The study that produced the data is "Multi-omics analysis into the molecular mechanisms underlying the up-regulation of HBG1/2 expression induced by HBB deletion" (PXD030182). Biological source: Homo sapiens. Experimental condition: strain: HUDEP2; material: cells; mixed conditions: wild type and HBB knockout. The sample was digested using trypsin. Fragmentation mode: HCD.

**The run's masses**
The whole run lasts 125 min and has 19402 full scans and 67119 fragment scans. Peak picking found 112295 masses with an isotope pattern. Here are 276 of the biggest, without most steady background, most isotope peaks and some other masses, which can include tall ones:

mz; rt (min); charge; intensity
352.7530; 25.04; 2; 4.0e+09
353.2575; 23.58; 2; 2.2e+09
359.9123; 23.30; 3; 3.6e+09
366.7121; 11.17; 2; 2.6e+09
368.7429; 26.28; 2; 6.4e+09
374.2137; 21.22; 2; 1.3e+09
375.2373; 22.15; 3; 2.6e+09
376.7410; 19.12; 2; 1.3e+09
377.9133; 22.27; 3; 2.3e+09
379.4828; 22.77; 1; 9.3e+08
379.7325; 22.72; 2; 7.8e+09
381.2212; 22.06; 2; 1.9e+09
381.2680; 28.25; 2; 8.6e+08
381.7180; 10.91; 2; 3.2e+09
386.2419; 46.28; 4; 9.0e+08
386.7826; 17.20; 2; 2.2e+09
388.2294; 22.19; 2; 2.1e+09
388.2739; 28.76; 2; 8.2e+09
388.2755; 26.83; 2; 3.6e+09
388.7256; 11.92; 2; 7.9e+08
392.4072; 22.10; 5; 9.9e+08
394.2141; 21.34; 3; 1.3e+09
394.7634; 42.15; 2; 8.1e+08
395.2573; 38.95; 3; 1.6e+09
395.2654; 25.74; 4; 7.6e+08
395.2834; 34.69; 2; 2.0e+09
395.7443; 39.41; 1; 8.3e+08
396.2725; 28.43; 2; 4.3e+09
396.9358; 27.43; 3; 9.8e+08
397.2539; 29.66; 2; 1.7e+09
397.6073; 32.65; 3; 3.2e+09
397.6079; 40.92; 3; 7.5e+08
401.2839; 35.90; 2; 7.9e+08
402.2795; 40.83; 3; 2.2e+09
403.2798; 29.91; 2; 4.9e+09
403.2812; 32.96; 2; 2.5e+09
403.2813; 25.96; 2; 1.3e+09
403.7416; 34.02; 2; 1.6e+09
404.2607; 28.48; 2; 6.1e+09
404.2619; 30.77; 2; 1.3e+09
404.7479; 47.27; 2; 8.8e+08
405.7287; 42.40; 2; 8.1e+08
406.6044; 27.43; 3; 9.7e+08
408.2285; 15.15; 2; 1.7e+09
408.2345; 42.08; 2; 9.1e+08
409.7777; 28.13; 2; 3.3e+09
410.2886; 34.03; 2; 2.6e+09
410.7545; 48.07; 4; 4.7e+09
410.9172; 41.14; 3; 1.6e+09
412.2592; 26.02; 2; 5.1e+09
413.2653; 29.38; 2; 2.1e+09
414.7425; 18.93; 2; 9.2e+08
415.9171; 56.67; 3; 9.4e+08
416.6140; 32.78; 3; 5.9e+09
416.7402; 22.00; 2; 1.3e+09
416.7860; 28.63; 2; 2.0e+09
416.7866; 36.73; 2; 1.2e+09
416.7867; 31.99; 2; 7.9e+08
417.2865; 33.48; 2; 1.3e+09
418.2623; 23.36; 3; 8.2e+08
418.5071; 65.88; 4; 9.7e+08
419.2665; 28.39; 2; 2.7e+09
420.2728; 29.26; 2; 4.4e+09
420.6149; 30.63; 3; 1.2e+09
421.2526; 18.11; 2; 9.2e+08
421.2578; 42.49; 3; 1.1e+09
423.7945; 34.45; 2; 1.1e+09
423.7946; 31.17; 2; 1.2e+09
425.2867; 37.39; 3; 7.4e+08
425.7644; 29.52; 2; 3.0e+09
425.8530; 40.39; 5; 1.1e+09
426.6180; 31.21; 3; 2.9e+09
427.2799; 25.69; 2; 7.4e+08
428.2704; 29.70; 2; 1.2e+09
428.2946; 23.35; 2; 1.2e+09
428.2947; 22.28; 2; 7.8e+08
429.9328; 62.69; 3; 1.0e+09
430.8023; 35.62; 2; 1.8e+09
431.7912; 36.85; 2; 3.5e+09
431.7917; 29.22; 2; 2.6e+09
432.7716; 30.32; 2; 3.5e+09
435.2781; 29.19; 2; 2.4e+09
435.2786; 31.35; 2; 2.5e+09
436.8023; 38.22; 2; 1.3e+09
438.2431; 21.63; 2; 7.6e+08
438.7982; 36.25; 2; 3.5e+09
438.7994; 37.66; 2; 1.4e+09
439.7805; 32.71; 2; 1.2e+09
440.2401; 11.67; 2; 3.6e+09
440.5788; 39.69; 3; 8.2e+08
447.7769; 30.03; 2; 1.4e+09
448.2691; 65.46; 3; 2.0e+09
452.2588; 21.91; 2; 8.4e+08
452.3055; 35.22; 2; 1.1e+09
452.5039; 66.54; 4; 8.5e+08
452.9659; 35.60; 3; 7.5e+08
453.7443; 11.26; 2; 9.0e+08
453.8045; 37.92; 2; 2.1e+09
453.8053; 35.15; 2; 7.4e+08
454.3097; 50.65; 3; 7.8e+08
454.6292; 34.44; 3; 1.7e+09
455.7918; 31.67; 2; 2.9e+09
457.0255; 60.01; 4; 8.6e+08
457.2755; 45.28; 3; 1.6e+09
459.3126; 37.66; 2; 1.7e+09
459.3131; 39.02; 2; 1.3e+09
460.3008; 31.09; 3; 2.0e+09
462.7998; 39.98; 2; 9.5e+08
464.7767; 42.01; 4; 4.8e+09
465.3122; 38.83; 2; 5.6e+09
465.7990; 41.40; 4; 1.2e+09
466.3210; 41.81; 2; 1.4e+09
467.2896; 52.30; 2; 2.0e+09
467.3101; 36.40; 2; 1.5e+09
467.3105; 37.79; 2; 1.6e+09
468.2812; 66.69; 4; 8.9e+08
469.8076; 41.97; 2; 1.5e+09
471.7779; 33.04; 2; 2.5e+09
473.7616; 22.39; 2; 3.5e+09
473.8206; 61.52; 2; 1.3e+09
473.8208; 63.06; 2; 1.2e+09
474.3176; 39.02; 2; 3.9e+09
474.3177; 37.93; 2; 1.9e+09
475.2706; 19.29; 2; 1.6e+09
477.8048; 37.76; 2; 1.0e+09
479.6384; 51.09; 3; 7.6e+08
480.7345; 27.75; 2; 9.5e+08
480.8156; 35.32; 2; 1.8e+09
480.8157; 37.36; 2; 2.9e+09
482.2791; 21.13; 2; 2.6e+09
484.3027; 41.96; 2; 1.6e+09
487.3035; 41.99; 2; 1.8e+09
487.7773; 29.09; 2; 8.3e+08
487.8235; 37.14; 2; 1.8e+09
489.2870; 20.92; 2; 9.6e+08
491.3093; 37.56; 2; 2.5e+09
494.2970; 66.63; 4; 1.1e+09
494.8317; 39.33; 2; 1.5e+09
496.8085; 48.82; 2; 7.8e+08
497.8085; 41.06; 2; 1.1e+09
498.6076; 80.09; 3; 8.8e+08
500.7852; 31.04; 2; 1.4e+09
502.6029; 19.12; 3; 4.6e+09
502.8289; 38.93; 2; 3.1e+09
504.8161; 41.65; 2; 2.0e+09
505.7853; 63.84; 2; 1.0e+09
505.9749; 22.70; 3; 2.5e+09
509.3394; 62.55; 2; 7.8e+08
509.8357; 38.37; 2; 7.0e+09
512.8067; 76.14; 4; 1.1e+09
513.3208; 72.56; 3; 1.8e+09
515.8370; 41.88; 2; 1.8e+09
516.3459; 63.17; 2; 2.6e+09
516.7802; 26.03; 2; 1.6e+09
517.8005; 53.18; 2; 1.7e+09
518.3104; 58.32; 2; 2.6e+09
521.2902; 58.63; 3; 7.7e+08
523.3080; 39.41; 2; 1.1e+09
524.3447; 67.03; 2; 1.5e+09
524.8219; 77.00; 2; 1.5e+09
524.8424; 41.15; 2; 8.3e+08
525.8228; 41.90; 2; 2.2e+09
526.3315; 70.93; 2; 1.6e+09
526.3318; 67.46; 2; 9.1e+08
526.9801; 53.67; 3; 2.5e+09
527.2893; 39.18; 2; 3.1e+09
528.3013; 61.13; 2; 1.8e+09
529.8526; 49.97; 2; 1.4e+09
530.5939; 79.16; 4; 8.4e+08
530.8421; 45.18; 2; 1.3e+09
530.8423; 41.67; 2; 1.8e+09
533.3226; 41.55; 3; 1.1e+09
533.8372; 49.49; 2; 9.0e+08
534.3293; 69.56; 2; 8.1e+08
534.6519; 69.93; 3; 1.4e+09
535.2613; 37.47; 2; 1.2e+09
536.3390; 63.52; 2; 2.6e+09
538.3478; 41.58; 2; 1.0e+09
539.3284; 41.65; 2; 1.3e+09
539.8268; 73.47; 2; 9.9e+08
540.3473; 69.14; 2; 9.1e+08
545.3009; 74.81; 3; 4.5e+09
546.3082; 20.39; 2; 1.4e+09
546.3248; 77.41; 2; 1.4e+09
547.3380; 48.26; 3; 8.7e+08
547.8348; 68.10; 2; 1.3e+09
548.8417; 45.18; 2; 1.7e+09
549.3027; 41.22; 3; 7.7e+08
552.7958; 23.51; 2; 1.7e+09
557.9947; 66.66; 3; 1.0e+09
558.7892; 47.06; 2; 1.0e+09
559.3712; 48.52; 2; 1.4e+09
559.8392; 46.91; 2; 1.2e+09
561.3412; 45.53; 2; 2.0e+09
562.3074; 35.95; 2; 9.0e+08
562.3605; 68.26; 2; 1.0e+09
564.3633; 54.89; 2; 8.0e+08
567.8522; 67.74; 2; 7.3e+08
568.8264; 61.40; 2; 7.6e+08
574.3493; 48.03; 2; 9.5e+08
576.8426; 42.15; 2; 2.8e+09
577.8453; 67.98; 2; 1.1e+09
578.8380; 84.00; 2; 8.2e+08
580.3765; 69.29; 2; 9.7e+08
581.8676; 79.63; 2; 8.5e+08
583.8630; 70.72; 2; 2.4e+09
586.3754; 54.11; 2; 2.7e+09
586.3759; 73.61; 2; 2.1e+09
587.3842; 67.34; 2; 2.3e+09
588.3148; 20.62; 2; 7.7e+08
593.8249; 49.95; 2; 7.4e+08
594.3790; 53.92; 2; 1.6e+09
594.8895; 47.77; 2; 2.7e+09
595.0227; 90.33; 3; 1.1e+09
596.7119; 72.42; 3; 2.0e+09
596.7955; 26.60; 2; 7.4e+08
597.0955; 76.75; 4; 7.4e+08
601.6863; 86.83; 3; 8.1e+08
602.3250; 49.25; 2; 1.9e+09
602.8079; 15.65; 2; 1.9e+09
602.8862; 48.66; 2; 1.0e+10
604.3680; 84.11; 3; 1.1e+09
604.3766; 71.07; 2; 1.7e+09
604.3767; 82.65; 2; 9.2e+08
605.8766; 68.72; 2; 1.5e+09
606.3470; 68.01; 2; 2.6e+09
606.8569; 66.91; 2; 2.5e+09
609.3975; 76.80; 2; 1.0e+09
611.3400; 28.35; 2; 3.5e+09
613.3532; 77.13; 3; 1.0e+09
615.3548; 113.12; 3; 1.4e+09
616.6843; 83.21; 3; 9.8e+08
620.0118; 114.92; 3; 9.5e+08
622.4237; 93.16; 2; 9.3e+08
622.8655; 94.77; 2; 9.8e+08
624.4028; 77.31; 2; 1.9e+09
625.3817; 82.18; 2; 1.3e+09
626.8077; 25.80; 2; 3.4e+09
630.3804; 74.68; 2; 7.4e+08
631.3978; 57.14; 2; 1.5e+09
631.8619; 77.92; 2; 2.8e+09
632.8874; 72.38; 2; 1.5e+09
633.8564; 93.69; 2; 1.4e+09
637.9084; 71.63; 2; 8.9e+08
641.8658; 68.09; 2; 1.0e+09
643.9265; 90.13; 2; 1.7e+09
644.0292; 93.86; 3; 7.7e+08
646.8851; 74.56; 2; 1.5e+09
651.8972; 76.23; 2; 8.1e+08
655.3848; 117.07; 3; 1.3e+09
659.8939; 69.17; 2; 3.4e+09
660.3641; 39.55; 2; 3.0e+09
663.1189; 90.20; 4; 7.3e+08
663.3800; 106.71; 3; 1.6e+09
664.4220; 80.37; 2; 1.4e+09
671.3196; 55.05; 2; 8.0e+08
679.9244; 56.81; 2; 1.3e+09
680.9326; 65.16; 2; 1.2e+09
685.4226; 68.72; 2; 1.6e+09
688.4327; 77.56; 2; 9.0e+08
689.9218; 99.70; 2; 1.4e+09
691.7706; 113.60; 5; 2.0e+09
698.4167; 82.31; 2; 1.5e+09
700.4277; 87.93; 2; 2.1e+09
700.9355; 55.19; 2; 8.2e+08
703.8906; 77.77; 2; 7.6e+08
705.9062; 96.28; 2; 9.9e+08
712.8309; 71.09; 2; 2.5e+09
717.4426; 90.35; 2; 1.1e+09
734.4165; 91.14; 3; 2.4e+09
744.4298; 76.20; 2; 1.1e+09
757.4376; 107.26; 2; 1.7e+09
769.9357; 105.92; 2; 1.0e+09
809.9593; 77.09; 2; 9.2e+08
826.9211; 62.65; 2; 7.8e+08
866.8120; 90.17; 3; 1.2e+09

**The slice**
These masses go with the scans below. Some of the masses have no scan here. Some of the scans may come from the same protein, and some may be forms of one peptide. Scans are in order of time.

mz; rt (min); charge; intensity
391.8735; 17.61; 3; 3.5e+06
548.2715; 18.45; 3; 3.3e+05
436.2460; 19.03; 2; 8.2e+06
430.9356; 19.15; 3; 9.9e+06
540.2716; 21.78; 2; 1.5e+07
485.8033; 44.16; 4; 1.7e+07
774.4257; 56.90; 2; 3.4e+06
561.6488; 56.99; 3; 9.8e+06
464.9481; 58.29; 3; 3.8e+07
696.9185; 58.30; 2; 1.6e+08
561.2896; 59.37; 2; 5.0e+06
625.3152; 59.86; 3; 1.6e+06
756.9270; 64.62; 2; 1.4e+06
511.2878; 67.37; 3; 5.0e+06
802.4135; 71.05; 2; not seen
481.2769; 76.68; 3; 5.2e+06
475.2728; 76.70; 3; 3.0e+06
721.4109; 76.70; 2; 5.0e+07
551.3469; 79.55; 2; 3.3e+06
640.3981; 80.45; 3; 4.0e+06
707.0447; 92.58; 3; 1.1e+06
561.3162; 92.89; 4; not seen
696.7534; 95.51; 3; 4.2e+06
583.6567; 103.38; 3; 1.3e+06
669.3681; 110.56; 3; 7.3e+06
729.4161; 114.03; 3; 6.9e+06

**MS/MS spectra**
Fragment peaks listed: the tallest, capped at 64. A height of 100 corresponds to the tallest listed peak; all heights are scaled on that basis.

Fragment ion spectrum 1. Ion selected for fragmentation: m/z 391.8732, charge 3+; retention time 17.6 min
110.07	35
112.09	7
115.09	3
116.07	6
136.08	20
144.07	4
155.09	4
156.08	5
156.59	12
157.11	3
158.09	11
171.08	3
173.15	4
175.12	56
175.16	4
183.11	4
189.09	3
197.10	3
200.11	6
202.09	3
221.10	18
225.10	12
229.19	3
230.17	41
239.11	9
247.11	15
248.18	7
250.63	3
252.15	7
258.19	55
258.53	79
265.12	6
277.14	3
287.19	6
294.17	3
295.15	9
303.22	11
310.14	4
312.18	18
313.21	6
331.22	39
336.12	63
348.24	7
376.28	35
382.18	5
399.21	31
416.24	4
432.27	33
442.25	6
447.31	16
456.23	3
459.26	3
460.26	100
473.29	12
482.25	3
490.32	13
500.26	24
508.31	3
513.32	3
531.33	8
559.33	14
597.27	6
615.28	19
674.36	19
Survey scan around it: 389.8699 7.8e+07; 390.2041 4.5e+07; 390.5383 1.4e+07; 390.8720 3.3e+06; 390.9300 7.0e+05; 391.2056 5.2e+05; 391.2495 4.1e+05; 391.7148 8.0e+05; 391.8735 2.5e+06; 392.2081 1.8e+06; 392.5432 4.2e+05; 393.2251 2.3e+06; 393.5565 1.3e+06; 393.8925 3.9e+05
Best match: [TMT6plex]-TEVDTSHR [99%]
Fragment annotation:
y1+: 175.12
y2+: 312.18
y2++: 156.59
y3+: 399.21
y3++: 200.11
y4+: 500.26
y4++: 250.63
y5+: 615.28
b1+: 331.22
b2+: 460.26
b3+: 559.33
b4+: 674.36
y1-H2O+: 157.11
y1-NH3+: 158.09
y2-H2O+: 294.17
y2-NH3+: 295.15
y3-NH3+: 382.18
y4-H2O+: 482.25
y5-H2O+: 597.27
b2-H2O+: 442.25
a1+: 303.22
a2+: 432.27
a3+: 531.33
int TS-H2O: 171.08
int TS: 189.09
int SH-CO: 197.10
int SH: 225.10
immonium H: 110.07
immonium R-NH3: 112.09
whole tag: 230.17

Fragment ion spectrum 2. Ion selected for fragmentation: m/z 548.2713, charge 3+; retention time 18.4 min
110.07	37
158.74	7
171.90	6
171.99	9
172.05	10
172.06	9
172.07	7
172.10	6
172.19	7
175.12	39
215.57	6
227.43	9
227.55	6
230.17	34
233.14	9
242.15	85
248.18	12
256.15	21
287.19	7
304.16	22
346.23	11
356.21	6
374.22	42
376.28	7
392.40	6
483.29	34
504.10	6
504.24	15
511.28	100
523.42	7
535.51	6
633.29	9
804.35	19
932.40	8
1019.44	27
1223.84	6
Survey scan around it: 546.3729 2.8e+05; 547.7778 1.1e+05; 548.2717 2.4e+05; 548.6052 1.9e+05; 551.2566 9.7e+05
Best match: [TMT6plex]-GSHISQGNEAEER [99%]
Fragment annotation:
y1+: 175.12
y2+: 304.16
y4+: 504.24
y5+: 633.29
y7+: 804.35
y9+: 1019.44
b1+: 287.19
b2+: 374.22
b3+: 511.28
b3++: 256.15
b2-H2O+: 356.21
a2+: 346.23
a3+: 483.29
int GN: 172.07
immonium H: 110.07
whole tag: 230.17

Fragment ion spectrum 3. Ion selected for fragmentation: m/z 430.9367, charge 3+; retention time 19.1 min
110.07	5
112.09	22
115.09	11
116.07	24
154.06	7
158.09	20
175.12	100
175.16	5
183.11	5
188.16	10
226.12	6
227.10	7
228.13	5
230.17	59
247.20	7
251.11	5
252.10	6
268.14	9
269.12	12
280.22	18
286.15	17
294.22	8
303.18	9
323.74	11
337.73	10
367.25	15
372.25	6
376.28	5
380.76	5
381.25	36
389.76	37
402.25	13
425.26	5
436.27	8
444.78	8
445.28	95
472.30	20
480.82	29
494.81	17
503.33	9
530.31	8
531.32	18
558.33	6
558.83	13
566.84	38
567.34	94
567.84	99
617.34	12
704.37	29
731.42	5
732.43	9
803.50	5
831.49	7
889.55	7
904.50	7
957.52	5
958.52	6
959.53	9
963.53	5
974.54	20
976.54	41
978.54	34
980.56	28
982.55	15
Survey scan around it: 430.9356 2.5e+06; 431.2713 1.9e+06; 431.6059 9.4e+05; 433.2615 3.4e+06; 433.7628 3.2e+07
Best match: [TMT6plex]-K[TMT6plex]SSQNLR [95%]
Fragment annotation:
y1+: 175.12
y3+: 402.25
y4+: 530.31
y5+: 617.34
y6+: 704.37
b1++: 294.22
b2++: 337.73
b3++: 381.25
b4+: 889.55
b4++: 445.28
y1-NH3+: 158.09
b3-H2O++: 372.25
b4-H2O++: 436.27
p-NH3+++: 425.26
immonium R-NH3: 112.09
whole tag: 230.17

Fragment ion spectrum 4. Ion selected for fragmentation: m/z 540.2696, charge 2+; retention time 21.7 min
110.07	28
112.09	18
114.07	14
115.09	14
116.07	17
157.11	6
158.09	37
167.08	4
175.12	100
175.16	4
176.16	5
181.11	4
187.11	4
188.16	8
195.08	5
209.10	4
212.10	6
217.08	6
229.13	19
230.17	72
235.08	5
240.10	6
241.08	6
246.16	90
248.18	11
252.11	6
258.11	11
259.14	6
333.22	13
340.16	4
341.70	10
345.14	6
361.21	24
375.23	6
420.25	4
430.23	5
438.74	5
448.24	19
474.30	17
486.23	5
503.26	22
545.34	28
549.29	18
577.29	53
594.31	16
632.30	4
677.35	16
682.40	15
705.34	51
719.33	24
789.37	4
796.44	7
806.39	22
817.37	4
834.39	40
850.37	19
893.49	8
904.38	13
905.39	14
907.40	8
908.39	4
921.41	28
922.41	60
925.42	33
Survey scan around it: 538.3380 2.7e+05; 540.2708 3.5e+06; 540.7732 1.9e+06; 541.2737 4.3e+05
Best match: [TMT6plex]-MSEQEAR [99%]
Fragment annotation:
y1+: 175.12
y2+: 246.16
y4+: 503.26
y5+: 632.30
y6+: 719.33
b1+: 361.21
b2+: 448.24
b3+: 577.29
b4+: 705.34
b5+: 834.39
y1-H2O+: 157.11
y1-NH3+: 158.09
y2-NH3+: 229.13
y4-NH3+: 486.23
b2-H2O+: 430.23
b5-NH3+: 817.37
a1+: 333.22
a2+: 420.25
a3+: 549.29
a4+: 677.35
a5+: 806.39
int SE: 217.08
int EQ-H2O: 240.10
int EQ: 258.11
int SEQ: 345.14
immonium R-NH3: 112.09
whole tag: 230.17

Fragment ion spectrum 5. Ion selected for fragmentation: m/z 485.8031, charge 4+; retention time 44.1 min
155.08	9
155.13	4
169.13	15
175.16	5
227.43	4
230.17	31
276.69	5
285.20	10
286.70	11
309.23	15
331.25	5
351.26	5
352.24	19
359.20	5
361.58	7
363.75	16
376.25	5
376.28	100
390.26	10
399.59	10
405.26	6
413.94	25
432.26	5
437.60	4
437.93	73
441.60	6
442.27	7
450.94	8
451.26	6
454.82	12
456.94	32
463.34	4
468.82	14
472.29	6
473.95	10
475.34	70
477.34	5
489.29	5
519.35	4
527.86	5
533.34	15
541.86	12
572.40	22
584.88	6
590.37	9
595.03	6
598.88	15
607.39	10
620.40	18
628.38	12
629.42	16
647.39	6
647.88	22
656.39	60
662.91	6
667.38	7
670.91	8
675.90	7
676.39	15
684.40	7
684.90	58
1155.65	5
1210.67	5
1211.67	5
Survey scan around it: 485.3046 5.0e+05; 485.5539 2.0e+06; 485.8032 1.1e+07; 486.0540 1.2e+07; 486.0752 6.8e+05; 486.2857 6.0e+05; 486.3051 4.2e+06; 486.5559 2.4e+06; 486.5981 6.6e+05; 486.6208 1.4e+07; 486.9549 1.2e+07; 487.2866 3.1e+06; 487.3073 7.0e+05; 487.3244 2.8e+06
Best match: [TMT6plex]-K[TMT6plex]RPLENDGPVK[TMT6plex] [99%]
Fragment annotation:
y1+: 376.28
y2+: 475.34
y3+: 572.40
y3++: 286.70
y4+: 629.42
b4++: 477.34
b5++: 541.86
b5+++: 361.58
b6++: 598.88
b6+++: 399.59
b7++: 656.39
b7+++: 437.93
b8++: 684.90
b8+++: 456.94
b9+++: 489.29
b2-NH3++: 363.75
b4-NH3++: 468.82
b5-NH3++: 533.34
b6-NH3++: 590.37
b7-H2O++: 647.39
b7-NH3++: 647.88
b8-H2O++: 675.90
b8-NH3++: 676.39
int GP: 155.08
whole tag: 230.17

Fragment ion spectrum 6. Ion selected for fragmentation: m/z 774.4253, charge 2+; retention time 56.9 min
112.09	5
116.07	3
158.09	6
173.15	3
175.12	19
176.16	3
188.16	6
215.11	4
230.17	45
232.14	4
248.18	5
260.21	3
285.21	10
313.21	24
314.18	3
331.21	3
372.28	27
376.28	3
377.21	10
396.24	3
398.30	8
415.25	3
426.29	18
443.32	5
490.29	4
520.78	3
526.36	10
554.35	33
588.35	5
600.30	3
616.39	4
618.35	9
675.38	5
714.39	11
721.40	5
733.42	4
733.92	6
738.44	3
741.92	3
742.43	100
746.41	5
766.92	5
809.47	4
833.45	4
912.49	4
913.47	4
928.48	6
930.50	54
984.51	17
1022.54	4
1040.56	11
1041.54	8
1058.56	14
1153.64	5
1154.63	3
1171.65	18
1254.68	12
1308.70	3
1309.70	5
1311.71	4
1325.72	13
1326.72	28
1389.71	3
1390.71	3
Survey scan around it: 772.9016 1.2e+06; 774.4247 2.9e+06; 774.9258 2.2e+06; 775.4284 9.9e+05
Best match: [TMT6plex]-M[Oxidation]IQPSASGSLVGR [99%]
Fragment annotation:
y1+: 175.12
y2+: 232.14
y3+: 331.21
y6+: 588.35
y7+: 675.38
y8+: 746.41
y9+: 833.45
y10+: 930.50
y11+: 1058.56
y12+: 1171.65
b1+: 377.21
b2+: 490.29
b3+: 618.35
y1-NH3+: 158.09
y2-NH3+: 215.11
y3-NH3+: 314.18
y10-H2O+: 912.49
y10-NH3+: 913.47
y11-H2O+: 1040.56
y11-NH3+: 1041.54
y11-H2O++: 520.78
y12-H2O+: 1153.64
y12-NH3+: 1154.63
b2-CH4SO+: 426.29
b3-CH4SO+: 554.35
b5-CH4SO+: 738.44
b6-CH4SO+: 809.47
p-CH4SO++: 742.43
immonium R-NH3: 112.09
whole tag: 230.17

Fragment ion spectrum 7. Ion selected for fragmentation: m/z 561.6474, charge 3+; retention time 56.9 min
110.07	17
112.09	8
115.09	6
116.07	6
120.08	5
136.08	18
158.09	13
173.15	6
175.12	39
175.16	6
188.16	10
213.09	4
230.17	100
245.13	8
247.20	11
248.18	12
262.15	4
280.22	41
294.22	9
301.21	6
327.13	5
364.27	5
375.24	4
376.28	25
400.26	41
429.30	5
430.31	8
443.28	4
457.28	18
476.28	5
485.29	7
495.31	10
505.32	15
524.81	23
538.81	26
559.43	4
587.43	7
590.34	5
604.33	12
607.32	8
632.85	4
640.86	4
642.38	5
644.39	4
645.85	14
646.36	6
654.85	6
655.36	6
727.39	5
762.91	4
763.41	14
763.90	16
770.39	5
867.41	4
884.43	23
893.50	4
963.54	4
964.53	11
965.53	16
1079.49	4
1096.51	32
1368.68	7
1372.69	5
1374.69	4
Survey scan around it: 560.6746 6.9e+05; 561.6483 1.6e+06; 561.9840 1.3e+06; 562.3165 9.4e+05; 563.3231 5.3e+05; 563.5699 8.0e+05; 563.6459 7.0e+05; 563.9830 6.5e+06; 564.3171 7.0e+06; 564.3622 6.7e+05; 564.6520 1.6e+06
Best match: [TMT6plex]-K[TMT6plex]PDNYMTLSR [99%]
Fragment annotation:
y1+: 175.12
y2+: 262.15
y3+: 375.24
y4+: 476.28
y5+: 607.32
y6+: 770.39
y7+: 884.43
y9+: 1096.51
b1+: 587.43
b1++: 294.22
b3++: 400.26
b4++: 457.28
b5++: 538.81
b6++: 604.33
b7++: 654.85
y1-NH3+: 158.09
y2-NH3+: 245.13
y7-NH3+: 867.41
y9-NH3+: 1079.49
b7-H2O++: 645.85
a1+: 559.43
int PDN: 327.13
immonium R-NH3: 112.09
immonium Y: 136.08
whole tag: 230.17
b7++ 13C: 655.36

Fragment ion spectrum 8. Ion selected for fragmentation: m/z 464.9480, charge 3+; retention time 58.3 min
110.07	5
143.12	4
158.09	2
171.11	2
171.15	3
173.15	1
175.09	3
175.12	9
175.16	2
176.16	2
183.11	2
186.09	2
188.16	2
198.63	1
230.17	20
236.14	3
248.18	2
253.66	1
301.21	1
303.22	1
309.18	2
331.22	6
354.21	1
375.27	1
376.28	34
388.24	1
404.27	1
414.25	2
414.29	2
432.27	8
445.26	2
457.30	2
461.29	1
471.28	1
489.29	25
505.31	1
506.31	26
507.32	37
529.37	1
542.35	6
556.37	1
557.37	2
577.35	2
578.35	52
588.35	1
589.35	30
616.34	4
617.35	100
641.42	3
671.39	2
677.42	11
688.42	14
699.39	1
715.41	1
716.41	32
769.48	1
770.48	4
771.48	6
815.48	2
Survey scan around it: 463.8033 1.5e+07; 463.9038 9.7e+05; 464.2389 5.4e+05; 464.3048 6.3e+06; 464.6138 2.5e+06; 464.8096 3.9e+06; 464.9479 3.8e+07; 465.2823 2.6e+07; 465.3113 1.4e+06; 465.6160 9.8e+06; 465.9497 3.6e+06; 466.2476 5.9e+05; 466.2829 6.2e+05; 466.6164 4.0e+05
Best match: [TMT6plex]-TTGQVVAMK[TMT6plex] [99%]
Fragment annotation:
y1+: 376.28
y2+: 507.32
y3+: 578.35
y4+: 677.42
b1+: 331.22
b2+: 432.27
b3+: 489.29
b4+: 617.35
b5+: 716.41
b6+: 815.48
b2-H2O+: 414.25
b3-H2O+: 471.28
b5-NH3+: 699.39
a1+: 303.22
a2+: 404.27
a3+: 461.29
a4+: 589.35
a5+: 688.42
int VA-CO: 143.12
int GQ-CO: 158.09
int VA: 171.11
int GQ: 186.09
whole tag: 230.17

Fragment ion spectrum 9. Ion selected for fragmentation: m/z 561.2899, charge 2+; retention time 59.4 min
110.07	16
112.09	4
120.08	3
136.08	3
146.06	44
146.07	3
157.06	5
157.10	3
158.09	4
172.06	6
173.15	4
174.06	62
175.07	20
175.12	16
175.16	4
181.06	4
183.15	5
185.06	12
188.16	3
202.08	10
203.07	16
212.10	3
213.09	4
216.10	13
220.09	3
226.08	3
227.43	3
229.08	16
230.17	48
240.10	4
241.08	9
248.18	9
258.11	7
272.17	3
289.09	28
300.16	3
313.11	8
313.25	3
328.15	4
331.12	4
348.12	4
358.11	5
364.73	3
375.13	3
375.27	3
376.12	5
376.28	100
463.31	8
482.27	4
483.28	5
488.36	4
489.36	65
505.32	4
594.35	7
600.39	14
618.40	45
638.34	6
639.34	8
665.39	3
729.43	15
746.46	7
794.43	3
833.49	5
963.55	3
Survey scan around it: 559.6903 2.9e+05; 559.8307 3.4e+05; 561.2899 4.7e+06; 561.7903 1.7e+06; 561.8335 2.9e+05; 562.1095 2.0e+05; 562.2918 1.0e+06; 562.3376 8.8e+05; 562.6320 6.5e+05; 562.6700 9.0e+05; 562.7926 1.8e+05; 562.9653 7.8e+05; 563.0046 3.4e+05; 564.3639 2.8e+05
Best match: [Acetyl]-MDSQELK[TMT6plex] [99%]
Fragment annotation:
y1+: 376.28
y2+: 489.36
y3+: 618.40
y4+: 746.46
y5+: 833.49
b1+: 174.06
b2+: 289.09
b3+: 376.12
y3-H2O+: 600.39
y4-NH3+: 729.43
y4-H2O++: 364.73
b3-H2O+: 358.11
a1+: 146.06
a3+: 348.12
int DS-CO: 175.07
int DS-H2O: 185.06
int DS: 203.07
int SQ: 216.10
int QE-H2O: 240.10
int QE: 258.11
int DSQ-H2O: 313.11
int DSQ: 331.12
whole tag: 230.17

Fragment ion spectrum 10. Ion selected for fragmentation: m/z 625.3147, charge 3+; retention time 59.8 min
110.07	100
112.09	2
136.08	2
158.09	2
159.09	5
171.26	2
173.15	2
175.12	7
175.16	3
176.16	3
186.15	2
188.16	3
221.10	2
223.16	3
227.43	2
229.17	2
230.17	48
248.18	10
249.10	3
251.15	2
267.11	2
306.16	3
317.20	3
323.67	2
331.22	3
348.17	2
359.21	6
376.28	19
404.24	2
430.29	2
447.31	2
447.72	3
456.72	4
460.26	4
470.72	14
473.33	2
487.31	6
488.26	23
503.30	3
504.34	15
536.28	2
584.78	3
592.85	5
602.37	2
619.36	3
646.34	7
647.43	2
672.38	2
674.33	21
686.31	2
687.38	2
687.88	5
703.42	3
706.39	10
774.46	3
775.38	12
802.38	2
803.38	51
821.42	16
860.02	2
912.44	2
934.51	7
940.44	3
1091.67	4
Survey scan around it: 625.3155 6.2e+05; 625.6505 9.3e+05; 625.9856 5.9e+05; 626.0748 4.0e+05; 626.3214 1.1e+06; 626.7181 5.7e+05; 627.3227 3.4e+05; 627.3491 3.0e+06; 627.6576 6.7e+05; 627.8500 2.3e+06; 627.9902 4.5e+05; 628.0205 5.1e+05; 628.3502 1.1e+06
Best match: [TMT6plex]-EEWEHLDSDQK[TMT6plex] [99%]
Fragment annotation:
y1+: 376.28
y2+: 504.34
y3+: 619.36
y4+: 706.39
y5+: 821.42
y6+: 934.51
y7++: 536.28
b1+: 359.21
b2+: 488.26
b3+: 674.33
b4+: 803.38
b5+: 940.44
b5++: 470.72
b7++: 584.78
y2-NH3+: 487.31
a1+: 331.22
a2+: 460.26
a3+: 646.34
a4+: 775.38
a5+: 912.44
int HL-CO: 223.16
int EH-H2O: 249.10
int HL: 251.15
int EH: 267.11
immonium H: 110.07
immonium W: 159.09
whole tag: 230.17

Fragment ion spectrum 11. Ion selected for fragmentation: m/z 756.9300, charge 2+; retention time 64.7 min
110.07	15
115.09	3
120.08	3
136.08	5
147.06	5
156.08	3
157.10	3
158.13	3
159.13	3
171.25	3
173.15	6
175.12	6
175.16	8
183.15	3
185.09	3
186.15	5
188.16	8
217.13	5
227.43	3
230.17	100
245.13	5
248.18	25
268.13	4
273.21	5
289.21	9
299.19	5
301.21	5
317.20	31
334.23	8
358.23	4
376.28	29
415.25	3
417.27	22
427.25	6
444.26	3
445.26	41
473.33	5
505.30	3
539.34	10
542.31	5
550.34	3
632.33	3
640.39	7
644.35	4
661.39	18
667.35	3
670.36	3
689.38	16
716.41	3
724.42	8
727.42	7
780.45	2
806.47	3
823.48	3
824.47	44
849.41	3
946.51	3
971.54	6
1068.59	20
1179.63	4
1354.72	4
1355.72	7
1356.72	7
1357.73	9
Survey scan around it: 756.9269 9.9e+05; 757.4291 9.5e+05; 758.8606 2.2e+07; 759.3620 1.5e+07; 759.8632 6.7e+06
Best match: [TMT6plex]-SQPFPSTYK[TMT6plex] [99%]
Fragment annotation:
y1+: 376.28
y2+: 539.34
y3+: 640.39
y4+: 727.42
y5+: 824.47
y6+: 971.54
y7+: 1068.59
b1+: 317.20
b2+: 445.26
b3+: 542.31
b4+: 689.38
y5-H2O+: 806.47
y8-NH3+: 1179.63
b2-H2O+: 427.25
a1+: 289.21
a2+: 417.27
a4+: 661.39
int PS-CO: 157.10
int PS: 185.09
int PF-CO: 217.13
int PF: 245.13
immonium F: 120.08
immonium Y: 136.08
whole tag: 230.17

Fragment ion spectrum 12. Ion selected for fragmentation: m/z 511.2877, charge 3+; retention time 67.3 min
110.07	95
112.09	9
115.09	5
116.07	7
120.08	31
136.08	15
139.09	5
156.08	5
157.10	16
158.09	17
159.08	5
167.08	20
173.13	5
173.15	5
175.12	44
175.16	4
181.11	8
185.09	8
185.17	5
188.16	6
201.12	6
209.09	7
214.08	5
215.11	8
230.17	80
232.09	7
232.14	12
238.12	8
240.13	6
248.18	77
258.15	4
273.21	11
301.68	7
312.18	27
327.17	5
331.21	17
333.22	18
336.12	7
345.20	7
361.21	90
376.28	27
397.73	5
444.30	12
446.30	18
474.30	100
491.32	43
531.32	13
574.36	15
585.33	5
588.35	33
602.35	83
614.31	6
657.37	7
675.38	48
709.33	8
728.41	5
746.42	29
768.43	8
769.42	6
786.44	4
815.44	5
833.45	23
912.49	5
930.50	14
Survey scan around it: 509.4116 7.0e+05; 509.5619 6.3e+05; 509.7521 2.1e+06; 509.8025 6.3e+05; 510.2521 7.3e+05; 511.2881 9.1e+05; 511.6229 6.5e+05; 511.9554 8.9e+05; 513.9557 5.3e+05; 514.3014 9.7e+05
Compared with scan 6, this peptide measures about 15.99 Da lighter. Recurring here: that scan's y1+, y2+, y3+, y6+, y7+, y8+, y9+ and y10+. Moved by the same mass: that scan's b1+ to 361.21, b2+ to 474.30, b3+ to 602.35.
Best match: [TMT6plex]-MIQPSASGSLVGR [99%]
Fragment annotation:
y1+: 175.12
y2+: 232.14
y3+: 331.21
y4+: 444.30
y5+: 531.32
y6+: 588.35
y7+: 675.38
y8+: 746.42
y9+: 833.45
y10+: 930.50
b1+: 361.21
b2+: 474.30
b3+: 602.35
b5+: 786.44
y1-NH3+: 158.09
y2-NH3+: 215.11
y7-H2O+: 657.37
y8-H2O+: 728.41
y9-H2O+: 815.44
y10-H2O+: 912.49
b3-NH3+: 585.33
b5-H2O+: 768.43
b5-NH3+: 769.42
a1+: 333.22
a2+: 446.30
a3+: 574.36
int VG: 157.10
int SA: 159.08
int PS-H2O: 167.08
int SL-CO: 173.13
int PS: 185.09
int SL: 201.12
int SGS-H2O: 214.08
int SGS: 232.09
int GSL-H2O: 240.13
int GSL: 258.15
immonium R-NH3: 112.09
whole tag: 230.17

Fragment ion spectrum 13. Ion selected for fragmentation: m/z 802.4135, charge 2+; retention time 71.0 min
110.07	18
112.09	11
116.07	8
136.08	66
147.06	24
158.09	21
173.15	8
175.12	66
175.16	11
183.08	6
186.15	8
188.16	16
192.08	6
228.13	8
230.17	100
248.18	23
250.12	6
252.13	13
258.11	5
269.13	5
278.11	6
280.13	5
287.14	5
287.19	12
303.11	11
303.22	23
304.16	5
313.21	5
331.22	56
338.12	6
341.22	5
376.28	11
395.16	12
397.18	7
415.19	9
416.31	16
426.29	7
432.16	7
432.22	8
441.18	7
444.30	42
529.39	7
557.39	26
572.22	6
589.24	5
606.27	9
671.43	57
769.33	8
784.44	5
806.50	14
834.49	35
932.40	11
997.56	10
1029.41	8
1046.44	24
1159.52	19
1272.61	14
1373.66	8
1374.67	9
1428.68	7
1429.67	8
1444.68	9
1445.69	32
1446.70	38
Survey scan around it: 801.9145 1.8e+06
Best match: [+229.1629]-TLINYYC[+71.0371]QER as its M+1 isotope [90%]
Fragment annotation:
y1+: 175.12
y2+: 304.16
y3+: 432.22
y4+: 606.27
y5+: 769.33
y6+: 932.40
y7+: 1046.44
y8+: 1159.52
y9+: 1272.61
b1+: 331.22
b2+: 444.30
b3+: 557.39
b4+: 671.43
b5+: 834.49
b6+: 997.56
y1-NH3+: 158.09
y2-NH3+: 287.14
y3-NH3+: 415.19
y4-NH3+: 589.24
y7-NH3+: 1029.41
b2-H2O+: 426.29
a1+: 303.22
a2+: 416.31
a3+: 529.39
a5+: 806.50
int IN: 228.13
int NY-CO: 250.12
int QE: 258.11
int NY: 278.11
int C[+71.0371]Q: 303.11
int YC[+71.0371]: 338.12
int LIN: 341.22
int C[+71.0371]QE: 432.16
int NYY: 441.18
immonium R-NH3: 112.09
immonium Y: 136.08
whole tag: 230.17

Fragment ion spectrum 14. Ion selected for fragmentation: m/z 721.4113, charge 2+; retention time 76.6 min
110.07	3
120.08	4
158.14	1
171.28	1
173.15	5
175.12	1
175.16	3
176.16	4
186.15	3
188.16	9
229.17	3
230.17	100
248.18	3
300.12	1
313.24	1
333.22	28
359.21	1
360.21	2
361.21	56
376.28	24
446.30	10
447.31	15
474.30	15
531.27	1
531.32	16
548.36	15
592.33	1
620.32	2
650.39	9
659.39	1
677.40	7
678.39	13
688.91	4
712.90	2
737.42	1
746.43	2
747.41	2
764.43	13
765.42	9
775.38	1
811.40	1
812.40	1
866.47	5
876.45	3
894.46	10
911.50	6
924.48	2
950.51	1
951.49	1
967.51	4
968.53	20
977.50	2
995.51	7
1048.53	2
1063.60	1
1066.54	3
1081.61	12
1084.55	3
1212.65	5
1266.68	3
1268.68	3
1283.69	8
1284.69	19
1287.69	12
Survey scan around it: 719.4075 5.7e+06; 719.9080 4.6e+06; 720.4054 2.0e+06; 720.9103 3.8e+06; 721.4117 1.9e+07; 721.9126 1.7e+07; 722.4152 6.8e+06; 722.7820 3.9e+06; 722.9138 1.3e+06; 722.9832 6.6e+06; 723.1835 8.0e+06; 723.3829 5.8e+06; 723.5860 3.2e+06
Best match: [TMT6plex]-MIGFSETAK[TMT6plex] [99%]
Fragment annotation:
y1+: 376.28
y2+: 447.31
y3+: 548.36
y4+: 677.40
y5+: 764.43
y6+: 911.50
y7+: 968.53
y8+: 1081.61
b1+: 361.21
b2+: 474.30
b3+: 531.32
b4+: 678.39
b5+: 765.42
b6+: 894.46
b7+: 995.51
b8+: 1066.54
y4-H2O+: 659.39
y5-H2O+: 746.43
y7-H2O+: 950.51
y8-H2O+: 1063.60
b5-H2O+: 747.41
b6-H2O+: 876.45
b7-H2O+: 977.50
b8-H2O+: 1048.53
a1+: 333.22
a2+: 446.30
a4+: 650.39
a5+: 737.42
a6+: 866.47
a7+: 967.51
p-NH3++: 712.90
immonium F: 120.08
whole tag: 230.17

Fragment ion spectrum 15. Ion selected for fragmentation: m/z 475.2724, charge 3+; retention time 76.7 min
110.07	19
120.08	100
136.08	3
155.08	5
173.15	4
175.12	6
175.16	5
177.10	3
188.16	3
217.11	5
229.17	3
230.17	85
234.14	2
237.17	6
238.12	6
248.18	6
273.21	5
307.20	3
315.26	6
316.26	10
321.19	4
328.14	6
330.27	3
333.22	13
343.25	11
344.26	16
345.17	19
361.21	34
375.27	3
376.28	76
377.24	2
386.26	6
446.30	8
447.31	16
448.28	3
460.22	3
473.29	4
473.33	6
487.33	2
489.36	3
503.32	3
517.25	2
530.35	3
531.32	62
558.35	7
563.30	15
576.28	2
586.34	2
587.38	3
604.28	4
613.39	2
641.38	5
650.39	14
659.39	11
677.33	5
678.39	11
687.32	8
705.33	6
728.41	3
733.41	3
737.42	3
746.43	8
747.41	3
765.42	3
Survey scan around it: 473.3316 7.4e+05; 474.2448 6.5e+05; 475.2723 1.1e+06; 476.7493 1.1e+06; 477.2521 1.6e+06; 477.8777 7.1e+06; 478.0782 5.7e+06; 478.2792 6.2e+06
Against scan 14, this peptide measures about 18.01 Da lighter. Shared peaks include that scan's b1+, b3+, b4+, b5+, y1+ and y2+. Shifted by that mass: scan 14's y3+ to 530.35, y4+ to 659.39, y5+ to 746.43.
Best match: [TMT6plex]-MIGFSET[Dehydrated]AK[TMT6plex] [80%]; else [TMT6plex]-MIGFSE[Dehydrated]TAK[TMT6plex] [10%]
Fragment annotation (top candidate):
y1+: 376.28
y2+: 447.31
y3+: 530.35
y4+: 659.39
y5+: 746.43
b1+: 361.21
b3+: 531.32
b4+: 678.39
b5+: 765.42
y4-H2O+: 641.38
y4-H2O++: 321.19
y5-H2O+: 728.41
a1+: 333.22
a2+: 446.30
a3+: 503.32
a4+: 650.39
a5+: 737.42
int T[Dehydrated]A: 155.08
immonium F: 120.08
whole tag: 230.17

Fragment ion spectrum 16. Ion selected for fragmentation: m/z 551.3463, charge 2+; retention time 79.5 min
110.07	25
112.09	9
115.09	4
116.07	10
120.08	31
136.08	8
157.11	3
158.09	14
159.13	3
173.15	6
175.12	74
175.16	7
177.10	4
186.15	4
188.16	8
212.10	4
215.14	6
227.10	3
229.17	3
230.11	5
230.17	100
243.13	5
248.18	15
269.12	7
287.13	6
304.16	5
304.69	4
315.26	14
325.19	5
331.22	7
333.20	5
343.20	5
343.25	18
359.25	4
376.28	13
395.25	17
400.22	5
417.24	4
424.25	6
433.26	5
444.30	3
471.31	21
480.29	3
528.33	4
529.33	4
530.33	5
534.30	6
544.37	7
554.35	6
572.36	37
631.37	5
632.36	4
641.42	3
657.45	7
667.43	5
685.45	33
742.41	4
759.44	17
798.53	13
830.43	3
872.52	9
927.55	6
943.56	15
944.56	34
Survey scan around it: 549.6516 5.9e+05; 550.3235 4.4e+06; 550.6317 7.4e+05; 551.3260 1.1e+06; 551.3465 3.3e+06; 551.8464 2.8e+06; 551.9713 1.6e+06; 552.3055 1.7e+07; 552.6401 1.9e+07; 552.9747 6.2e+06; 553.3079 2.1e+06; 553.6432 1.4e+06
Best match: [TMT6plex]-IQTLLER [99%]
Fragment annotation:
y1+: 175.12
y2+: 304.16
y3+: 417.24
y4+: 530.33
y5+: 631.37
y6+: 759.44
b1+: 343.25
b2+: 471.31
b3+: 572.36
b4+: 685.45
b5+: 798.53
y1-H2O+: 157.11
y1-NH3+: 158.09
y2-NH3+: 287.13
y3-NH3+: 400.22
y6-NH3+: 742.41
b3-H2O+: 554.35
b4-H2O+: 667.43
a1+: 315.26
a3+: 544.37
a4+: 657.45
int QTL-H2O: 325.19
int QTL: 343.20
immonium R-NH3: 112.09
whole tag: 230.17

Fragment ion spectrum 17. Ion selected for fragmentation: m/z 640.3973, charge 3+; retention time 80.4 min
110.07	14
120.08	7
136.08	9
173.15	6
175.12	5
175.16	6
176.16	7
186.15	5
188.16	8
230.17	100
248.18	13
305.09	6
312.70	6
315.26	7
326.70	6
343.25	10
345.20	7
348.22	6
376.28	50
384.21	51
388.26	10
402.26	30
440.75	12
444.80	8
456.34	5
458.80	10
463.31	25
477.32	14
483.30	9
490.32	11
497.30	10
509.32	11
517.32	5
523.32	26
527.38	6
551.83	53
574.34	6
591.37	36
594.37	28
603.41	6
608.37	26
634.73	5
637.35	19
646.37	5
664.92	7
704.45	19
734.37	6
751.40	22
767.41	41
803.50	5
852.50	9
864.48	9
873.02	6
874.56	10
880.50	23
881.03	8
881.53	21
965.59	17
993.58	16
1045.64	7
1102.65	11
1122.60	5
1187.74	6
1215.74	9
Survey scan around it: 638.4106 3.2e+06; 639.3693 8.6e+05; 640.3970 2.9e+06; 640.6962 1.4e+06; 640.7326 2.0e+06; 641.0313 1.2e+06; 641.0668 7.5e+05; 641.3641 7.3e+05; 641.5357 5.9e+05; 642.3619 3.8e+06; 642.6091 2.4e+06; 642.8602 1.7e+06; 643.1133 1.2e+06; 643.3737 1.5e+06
Best match: [TMT6plex]-SK[TMT6plex]ELEGLINTK[TMT6plex] [99%]
Fragment annotation:
y1+: 376.28
y2+: 477.32
y3+: 591.37
y4+: 704.45
y6+: 874.56
b3+: 803.50
b3++: 402.26
b4++: 458.80
b5+: 1045.64
b5++: 523.32
b6+: 1102.65
b6++: 551.83
b7+: 1215.74
b7++: 608.37
b8++: 664.92
y3-NH3+: 574.34
a7+: 1187.74
p-NH3+++: 634.73
whole tag: 230.17

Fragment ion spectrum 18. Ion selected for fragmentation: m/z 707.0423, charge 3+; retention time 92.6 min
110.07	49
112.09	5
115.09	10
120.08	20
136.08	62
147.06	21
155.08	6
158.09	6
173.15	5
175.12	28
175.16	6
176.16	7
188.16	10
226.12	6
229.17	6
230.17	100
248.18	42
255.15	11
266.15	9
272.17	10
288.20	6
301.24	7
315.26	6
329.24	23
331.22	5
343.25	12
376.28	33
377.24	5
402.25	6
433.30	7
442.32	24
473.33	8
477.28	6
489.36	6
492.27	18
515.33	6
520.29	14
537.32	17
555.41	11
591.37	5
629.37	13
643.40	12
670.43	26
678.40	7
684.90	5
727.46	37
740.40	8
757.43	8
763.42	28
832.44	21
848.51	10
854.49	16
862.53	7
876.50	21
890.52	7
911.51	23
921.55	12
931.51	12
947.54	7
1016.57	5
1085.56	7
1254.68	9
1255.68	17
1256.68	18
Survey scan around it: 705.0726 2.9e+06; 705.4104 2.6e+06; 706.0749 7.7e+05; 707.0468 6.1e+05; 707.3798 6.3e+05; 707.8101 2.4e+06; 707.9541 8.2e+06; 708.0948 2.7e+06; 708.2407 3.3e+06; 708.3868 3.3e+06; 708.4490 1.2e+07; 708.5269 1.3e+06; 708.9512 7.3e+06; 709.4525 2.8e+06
Best match: [+229.1629]-VILDGYGSC[+71.0371]GPQNLNLR [90%]
Fragment annotation:
y1+: 175.12
y2+: 288.20
y3+: 402.25
y4+: 515.33
y5+: 629.37
y6+: 757.43
y7+: 854.49
y8+: 911.51
y9+: 1085.56
b1+: 329.24
b2+: 442.32
b3+: 555.41
b4+: 670.43
b5+: 727.46
b6+: 890.52
b7+: 947.54
y1-NH3+: 158.09
y6-NH3+: 740.40
b8-H2O+: 1016.57
a1+: 301.24
a6+: 862.53
immonium R-NH3: 112.09
immonium Y: 136.08
whole tag: 230.17

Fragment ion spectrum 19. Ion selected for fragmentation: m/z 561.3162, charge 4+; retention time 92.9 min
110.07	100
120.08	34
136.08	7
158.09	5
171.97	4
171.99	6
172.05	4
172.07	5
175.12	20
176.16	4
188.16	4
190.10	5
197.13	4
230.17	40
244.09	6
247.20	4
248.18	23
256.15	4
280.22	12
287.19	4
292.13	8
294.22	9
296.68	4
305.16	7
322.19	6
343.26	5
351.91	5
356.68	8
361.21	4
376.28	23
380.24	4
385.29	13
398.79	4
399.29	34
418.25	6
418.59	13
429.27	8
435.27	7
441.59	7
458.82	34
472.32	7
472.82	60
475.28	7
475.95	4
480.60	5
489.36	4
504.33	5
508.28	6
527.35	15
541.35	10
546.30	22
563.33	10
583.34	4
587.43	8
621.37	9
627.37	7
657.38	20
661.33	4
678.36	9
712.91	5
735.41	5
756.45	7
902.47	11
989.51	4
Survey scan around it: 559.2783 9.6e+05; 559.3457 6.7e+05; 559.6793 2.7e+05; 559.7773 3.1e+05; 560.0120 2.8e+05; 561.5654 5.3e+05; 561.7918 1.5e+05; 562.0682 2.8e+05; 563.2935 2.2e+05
Best match: [TMT6plex]-K[TMT6plex]PLFHGDSE[Dehydrated]IDQLFR [50%]; else [TMT6plex]-K[TMT6plex]PLFHGDS[Dehydrated]EIDQLFR [30%]
Fragment annotation (top candidate):
y1+: 175.12
y2+: 322.19
y3+: 435.27
y4+: 563.33
y5+: 678.36
y7+: 902.47
y8+: 989.51
b1+: 587.43
b1++: 294.22
b3++: 399.29
b4++: 472.82
b5++: 541.35
b6+++: 380.24
b7++: 627.37
b7+++: 418.59
y1-NH3+: 158.09
y2-NH3+: 305.16
y3-NH3+: 418.25
y4-NH3+: 546.30
y5-NH3+: 661.33
int DQ: 244.09
immonium H: 110.07
immonium F: 120.08
whole tag: 230.17

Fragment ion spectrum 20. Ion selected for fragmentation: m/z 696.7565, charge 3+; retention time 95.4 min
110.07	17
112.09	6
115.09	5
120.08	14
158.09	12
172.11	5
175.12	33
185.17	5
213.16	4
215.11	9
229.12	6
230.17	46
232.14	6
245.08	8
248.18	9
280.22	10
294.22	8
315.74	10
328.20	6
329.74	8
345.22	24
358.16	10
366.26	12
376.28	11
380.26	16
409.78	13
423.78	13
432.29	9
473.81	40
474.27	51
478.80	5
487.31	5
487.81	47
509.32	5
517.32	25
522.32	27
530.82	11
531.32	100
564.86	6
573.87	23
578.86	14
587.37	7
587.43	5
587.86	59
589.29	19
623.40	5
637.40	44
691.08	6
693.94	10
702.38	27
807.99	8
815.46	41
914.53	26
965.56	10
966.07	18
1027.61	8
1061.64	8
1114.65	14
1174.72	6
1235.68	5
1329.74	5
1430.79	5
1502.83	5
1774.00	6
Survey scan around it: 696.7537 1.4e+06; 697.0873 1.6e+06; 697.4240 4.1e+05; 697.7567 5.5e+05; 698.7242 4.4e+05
Best match: [TMT6plex]-K[TMT6plex]ATSQSLVILDELGR [99%]
Fragment annotation:
y1+: 175.12
y2+: 232.14
y3+: 345.22
y4+: 474.27
y5+: 589.29
y6+: 702.38
y7+: 815.46
y8+: 914.53
y9+: 1027.61
y10+: 1114.65
y12+: 1329.74
y13+: 1430.79
b1+: 587.43
b1++: 294.22
b2++: 329.74
b3++: 380.26
b4++: 423.78
b5++: 487.81
b6+: 1061.64
b6++: 531.32
b7+: 1174.72
b7++: 587.86
b8++: 637.40
b9++: 693.94
b11++: 807.99
y1-NH3+: 158.09
y2-NH3+: 215.11
y3-NH3+: 328.20
b5-H2O++: 478.80
b6-H2O++: 522.32
b7-H2O++: 578.86
p-NH3+++: 691.08
int LV-CO: 185.17
int LV: 213.16
int LD: 229.12
int DE: 245.08
int LDE: 358.16
immonium R-NH3: 112.09
whole tag: 230.17

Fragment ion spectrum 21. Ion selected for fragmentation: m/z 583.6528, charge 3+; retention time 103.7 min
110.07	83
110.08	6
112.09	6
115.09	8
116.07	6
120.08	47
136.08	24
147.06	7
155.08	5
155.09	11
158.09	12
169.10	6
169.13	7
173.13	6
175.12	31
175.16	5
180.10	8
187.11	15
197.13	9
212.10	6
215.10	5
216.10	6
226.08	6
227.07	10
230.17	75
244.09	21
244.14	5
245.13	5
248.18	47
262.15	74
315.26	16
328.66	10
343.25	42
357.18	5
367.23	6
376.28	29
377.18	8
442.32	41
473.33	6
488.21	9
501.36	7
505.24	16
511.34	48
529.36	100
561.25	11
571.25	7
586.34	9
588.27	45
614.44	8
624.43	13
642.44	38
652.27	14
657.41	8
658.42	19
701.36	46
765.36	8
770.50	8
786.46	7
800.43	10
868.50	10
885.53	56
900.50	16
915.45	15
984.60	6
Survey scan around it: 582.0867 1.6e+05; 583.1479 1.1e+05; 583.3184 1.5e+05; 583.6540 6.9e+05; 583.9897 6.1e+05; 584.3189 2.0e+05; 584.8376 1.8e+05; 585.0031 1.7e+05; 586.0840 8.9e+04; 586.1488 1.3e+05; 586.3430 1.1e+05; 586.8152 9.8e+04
Best match: [TMT6plex]-IVSLQDVLM[Oxidation]QDSR [99%]
Fragment annotation:
y1+: 175.12
y2+: 262.15
y3+: 377.18
y4+: 505.24
y5+: 652.27
y6+: 765.36
b1+: 343.25
b2+: 442.32
b3+: 529.36
b4+: 642.44
b5+: 770.50
b6+: 885.53
b7+: 984.60
y1-NH3+: 158.09
y2-H2O+: 244.14
y2-NH3+: 245.13
y4-NH3+: 488.21
y5-CH4SO+: 588.27
y6-CH4SO+: 701.36
y7-CH4SO+: 800.43
y8-CH4SO+: 915.45
b3-H2O+: 511.34
b4-H2O+: 624.43
b6-NH3+: 868.50
a1+: 315.26
a3+: 501.36
a4+: 614.44
int VS-H2O: 169.10
int VS: 187.11
int DV: 215.10
int QD-CO: 216.10
int QD: 244.09
int LQD: 357.18
immonium R-NH3: 112.09
whole tag: 230.17

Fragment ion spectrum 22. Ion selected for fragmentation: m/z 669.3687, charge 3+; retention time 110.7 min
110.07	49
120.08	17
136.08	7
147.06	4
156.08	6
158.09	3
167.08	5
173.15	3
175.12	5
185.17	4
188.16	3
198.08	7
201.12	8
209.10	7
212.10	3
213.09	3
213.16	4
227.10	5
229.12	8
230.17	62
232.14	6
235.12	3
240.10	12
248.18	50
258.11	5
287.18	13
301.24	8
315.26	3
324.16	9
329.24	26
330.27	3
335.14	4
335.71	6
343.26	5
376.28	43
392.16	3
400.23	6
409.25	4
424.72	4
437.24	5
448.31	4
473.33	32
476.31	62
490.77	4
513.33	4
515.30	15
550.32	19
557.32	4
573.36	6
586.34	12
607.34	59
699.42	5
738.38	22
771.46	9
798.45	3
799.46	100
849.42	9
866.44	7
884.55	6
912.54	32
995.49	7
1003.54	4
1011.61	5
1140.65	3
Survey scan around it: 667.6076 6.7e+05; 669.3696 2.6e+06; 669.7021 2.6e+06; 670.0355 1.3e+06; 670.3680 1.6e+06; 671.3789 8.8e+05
Best match: [+229.1629]-VFPPEIVEQMGC[+71.0371]K[+229.1629] [90%]
Fragment annotation:
y1+: 376.28
y2+: 550.32
y3+: 607.34
y4+: 738.38
y5+: 866.44
y6+: 995.49
b1+: 329.24
b2+: 476.31
b3+: 573.36
b5+: 799.46
b6+: 912.54
b7+: 1011.61
b8+: 1140.65
y5-NH3+: 849.42
a1+: 301.24
a2+: 448.31
a5+: 771.46
a6+: 884.55
p++: 1003.54
int IV-CO: 185.17
int VE-CO: 201.12
int IV: 213.16
int PE: 227.10
int VE: 229.12
int EQ-H2O: 240.10
int EQ: 258.11
int PPE: 324.16
int PPEI: 437.24
immonium F: 120.08
whole tag: 230.17

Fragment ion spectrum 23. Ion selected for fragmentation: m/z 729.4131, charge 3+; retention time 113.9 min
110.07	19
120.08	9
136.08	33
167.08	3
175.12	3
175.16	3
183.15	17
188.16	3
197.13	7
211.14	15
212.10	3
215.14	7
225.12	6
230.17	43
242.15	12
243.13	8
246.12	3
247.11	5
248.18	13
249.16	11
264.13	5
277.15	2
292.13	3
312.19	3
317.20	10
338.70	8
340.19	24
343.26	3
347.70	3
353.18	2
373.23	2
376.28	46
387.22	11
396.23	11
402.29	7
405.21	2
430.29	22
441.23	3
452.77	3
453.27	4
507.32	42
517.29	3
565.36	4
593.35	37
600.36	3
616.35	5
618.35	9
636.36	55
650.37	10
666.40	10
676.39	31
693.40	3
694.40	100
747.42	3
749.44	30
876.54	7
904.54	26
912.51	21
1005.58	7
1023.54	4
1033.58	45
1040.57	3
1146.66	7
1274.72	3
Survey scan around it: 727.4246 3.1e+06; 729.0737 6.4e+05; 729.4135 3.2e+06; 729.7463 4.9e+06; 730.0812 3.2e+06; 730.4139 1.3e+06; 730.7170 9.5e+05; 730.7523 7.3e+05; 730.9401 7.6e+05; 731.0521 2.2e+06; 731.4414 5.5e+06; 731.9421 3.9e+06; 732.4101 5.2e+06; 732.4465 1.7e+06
Best match: [TMT6plex]-SIYTPLELQYIEMK[TMT6plex] [99%]
Fragment annotation:
y1+: 376.28
y2+: 507.32
y3+: 636.36
y4+: 749.44
y5+: 912.51
y6+: 1040.57
b1+: 317.20
b2+: 430.29
b3+: 593.35
b4+: 694.40
b6+: 904.54
b7+: 1033.58
b8+: 1146.66
b9+: 1274.72
y3-H2O+: 618.35
y6-NH3+: 1023.54
b4-H2O+: 676.39
a2+: 402.29
a3+: 565.36
a4+: 666.40
a6+: 876.54
a7+: 1005.58
int PL-CO: 183.15
int PL: 211.14
int LE-CO: 215.14
int LE-H2O: 225.12
int LQ: 242.15
int LE: 243.13
int IY-CO: 249.16
int QY-CO: 264.13
int IY: 277.15
int QY: 292.13
int TPL: 312.19
int PLE: 340.19
int LQY: 405.21
int TPLE: 441.23
int PLEL: 453.27
immonium Y: 136.08
whole tag: 230.17

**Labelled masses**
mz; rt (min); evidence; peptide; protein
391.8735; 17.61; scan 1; [TMT6plex]-TEVDTSHR; TTC21B
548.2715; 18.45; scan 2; [TMT6plex]-GSHISQGNEAEER; UIMC1
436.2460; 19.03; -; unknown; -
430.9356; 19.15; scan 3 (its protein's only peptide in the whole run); [TMT6plex]-K[TMT6plex]SSQNLR; RABL3 (rests on one peptide)
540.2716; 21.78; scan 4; [TMT6plex]-MSEQEAR; UIMC1
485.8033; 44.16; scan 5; [TMT6plex]-K[TMT6plex]RPLENDGPVK[TMT6plex]; MSH3
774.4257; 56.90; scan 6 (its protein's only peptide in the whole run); [TMT6plex]-M[Oxidation]IQPSASGSLVGR; GMNN (rests on one peptide)
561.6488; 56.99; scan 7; [TMT6plex]-K[TMT6plex]PDNYMTLSR; TTC21B
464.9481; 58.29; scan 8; [TMT6plex]-TTGQVVAMK[TMT6plex]; CDK1
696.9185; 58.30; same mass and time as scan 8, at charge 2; [TMT6plex]-TTGQVVAMK[TMT6plex]; CDK1
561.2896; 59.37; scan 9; [Acetyl]-MDSQELK[TMT6plex]; TTC21B
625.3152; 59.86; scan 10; [TMT6plex]-EEWEHLDSDQK[TMT6plex]; KRBOX5
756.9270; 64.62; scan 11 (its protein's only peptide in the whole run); [TMT6plex]-SQPFPSTYK[TMT6plex]; GALC (rests on one peptide)
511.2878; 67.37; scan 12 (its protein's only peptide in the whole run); [TMT6plex]-MIQPSASGSLVGR; GMNN (rests on one peptide)
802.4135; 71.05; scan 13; [+229.1629]-TLINYYC[+71.0371]QER as its M+1 isotope; TTC21B
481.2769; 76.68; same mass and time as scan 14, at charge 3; [TMT6plex]-MIGFSETAK[TMT6plex]; NSF
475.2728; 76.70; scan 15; [TMT6plex]-MIGFSET[Dehydrated]AK[TMT6plex] (site uncertain); NSF
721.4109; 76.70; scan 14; [TMT6plex]-MIGFSETAK[TMT6plex]; NSF
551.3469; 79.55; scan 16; [TMT6plex]-IQTLLER; TTC21B
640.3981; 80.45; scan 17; [TMT6plex]-SK[TMT6plex]ELEGLINTK[TMT6plex]; MSH3
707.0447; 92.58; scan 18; [+229.1629]-VILDGYGSC[+71.0371]GPQNLNLR; KRBOX5
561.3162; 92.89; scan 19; [TMT6plex]-K[TMT6plex]PLFHGDSE[Dehydrated]IDQLFR (only a guess); CDK1, if the peptide is right
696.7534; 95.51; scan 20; [TMT6plex]-K[TMT6plex]ATSQSLVILDELGR; MSH3
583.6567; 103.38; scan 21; [TMT6plex]-IVSLQDVLM[Oxidation]QDSR; CDK1
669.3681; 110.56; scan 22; [+229.1629]-VFPPEIVEQMGC[+71.0371]K[+229.1629]; NSF
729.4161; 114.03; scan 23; [TMT6plex]-SIYTPLELQYIEMK[TMT6plex]; MSH3

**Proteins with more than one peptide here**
- Scans 1, 7, 9, 13 and 16: 5 peptides of Tetratricopeptide repeat protein 21B (TTC21B, Q7Z4L5). These scans cover residues 1-17, 309-315, 609-616 and 982-991 of its 1316 residues.
- Scans 2 and 4: 2 peptides of BRCA1-A complex subunit RAP80 (UIMC1, Q96RL1). These scans cover residues 91-97 and 167-179 of its 719 residues.
- Scans 5, 17, 20 and 23: 4 peptides of DNA mismatch repair protein Msh3 (MSH3, P20585). These scans cover residues 88-98, 227-240, 965-979 and 1090-1100 of its 1137 residues.
- Scans 8 and 21: 2 peptides of Cyclin-dependent kinase 1 (CDK1, P06493). These scans cover residues 25-33 and 63-75 of its 297 residues. Scan 19 may belong here too.
- Scans 10 and 18: 2 peptides of KRAB domain-containing protein 5 (KRBOX5, Q7Z2F6). These scans cover residues 16-26 and 98-114 of its 126 residues.
- Scans 14, 15 and 22: 2 peptides of Vesicle-fusing ATPase (NSF, P46459). These scans cover residues 239-251 and 573-581 of its 744 residues.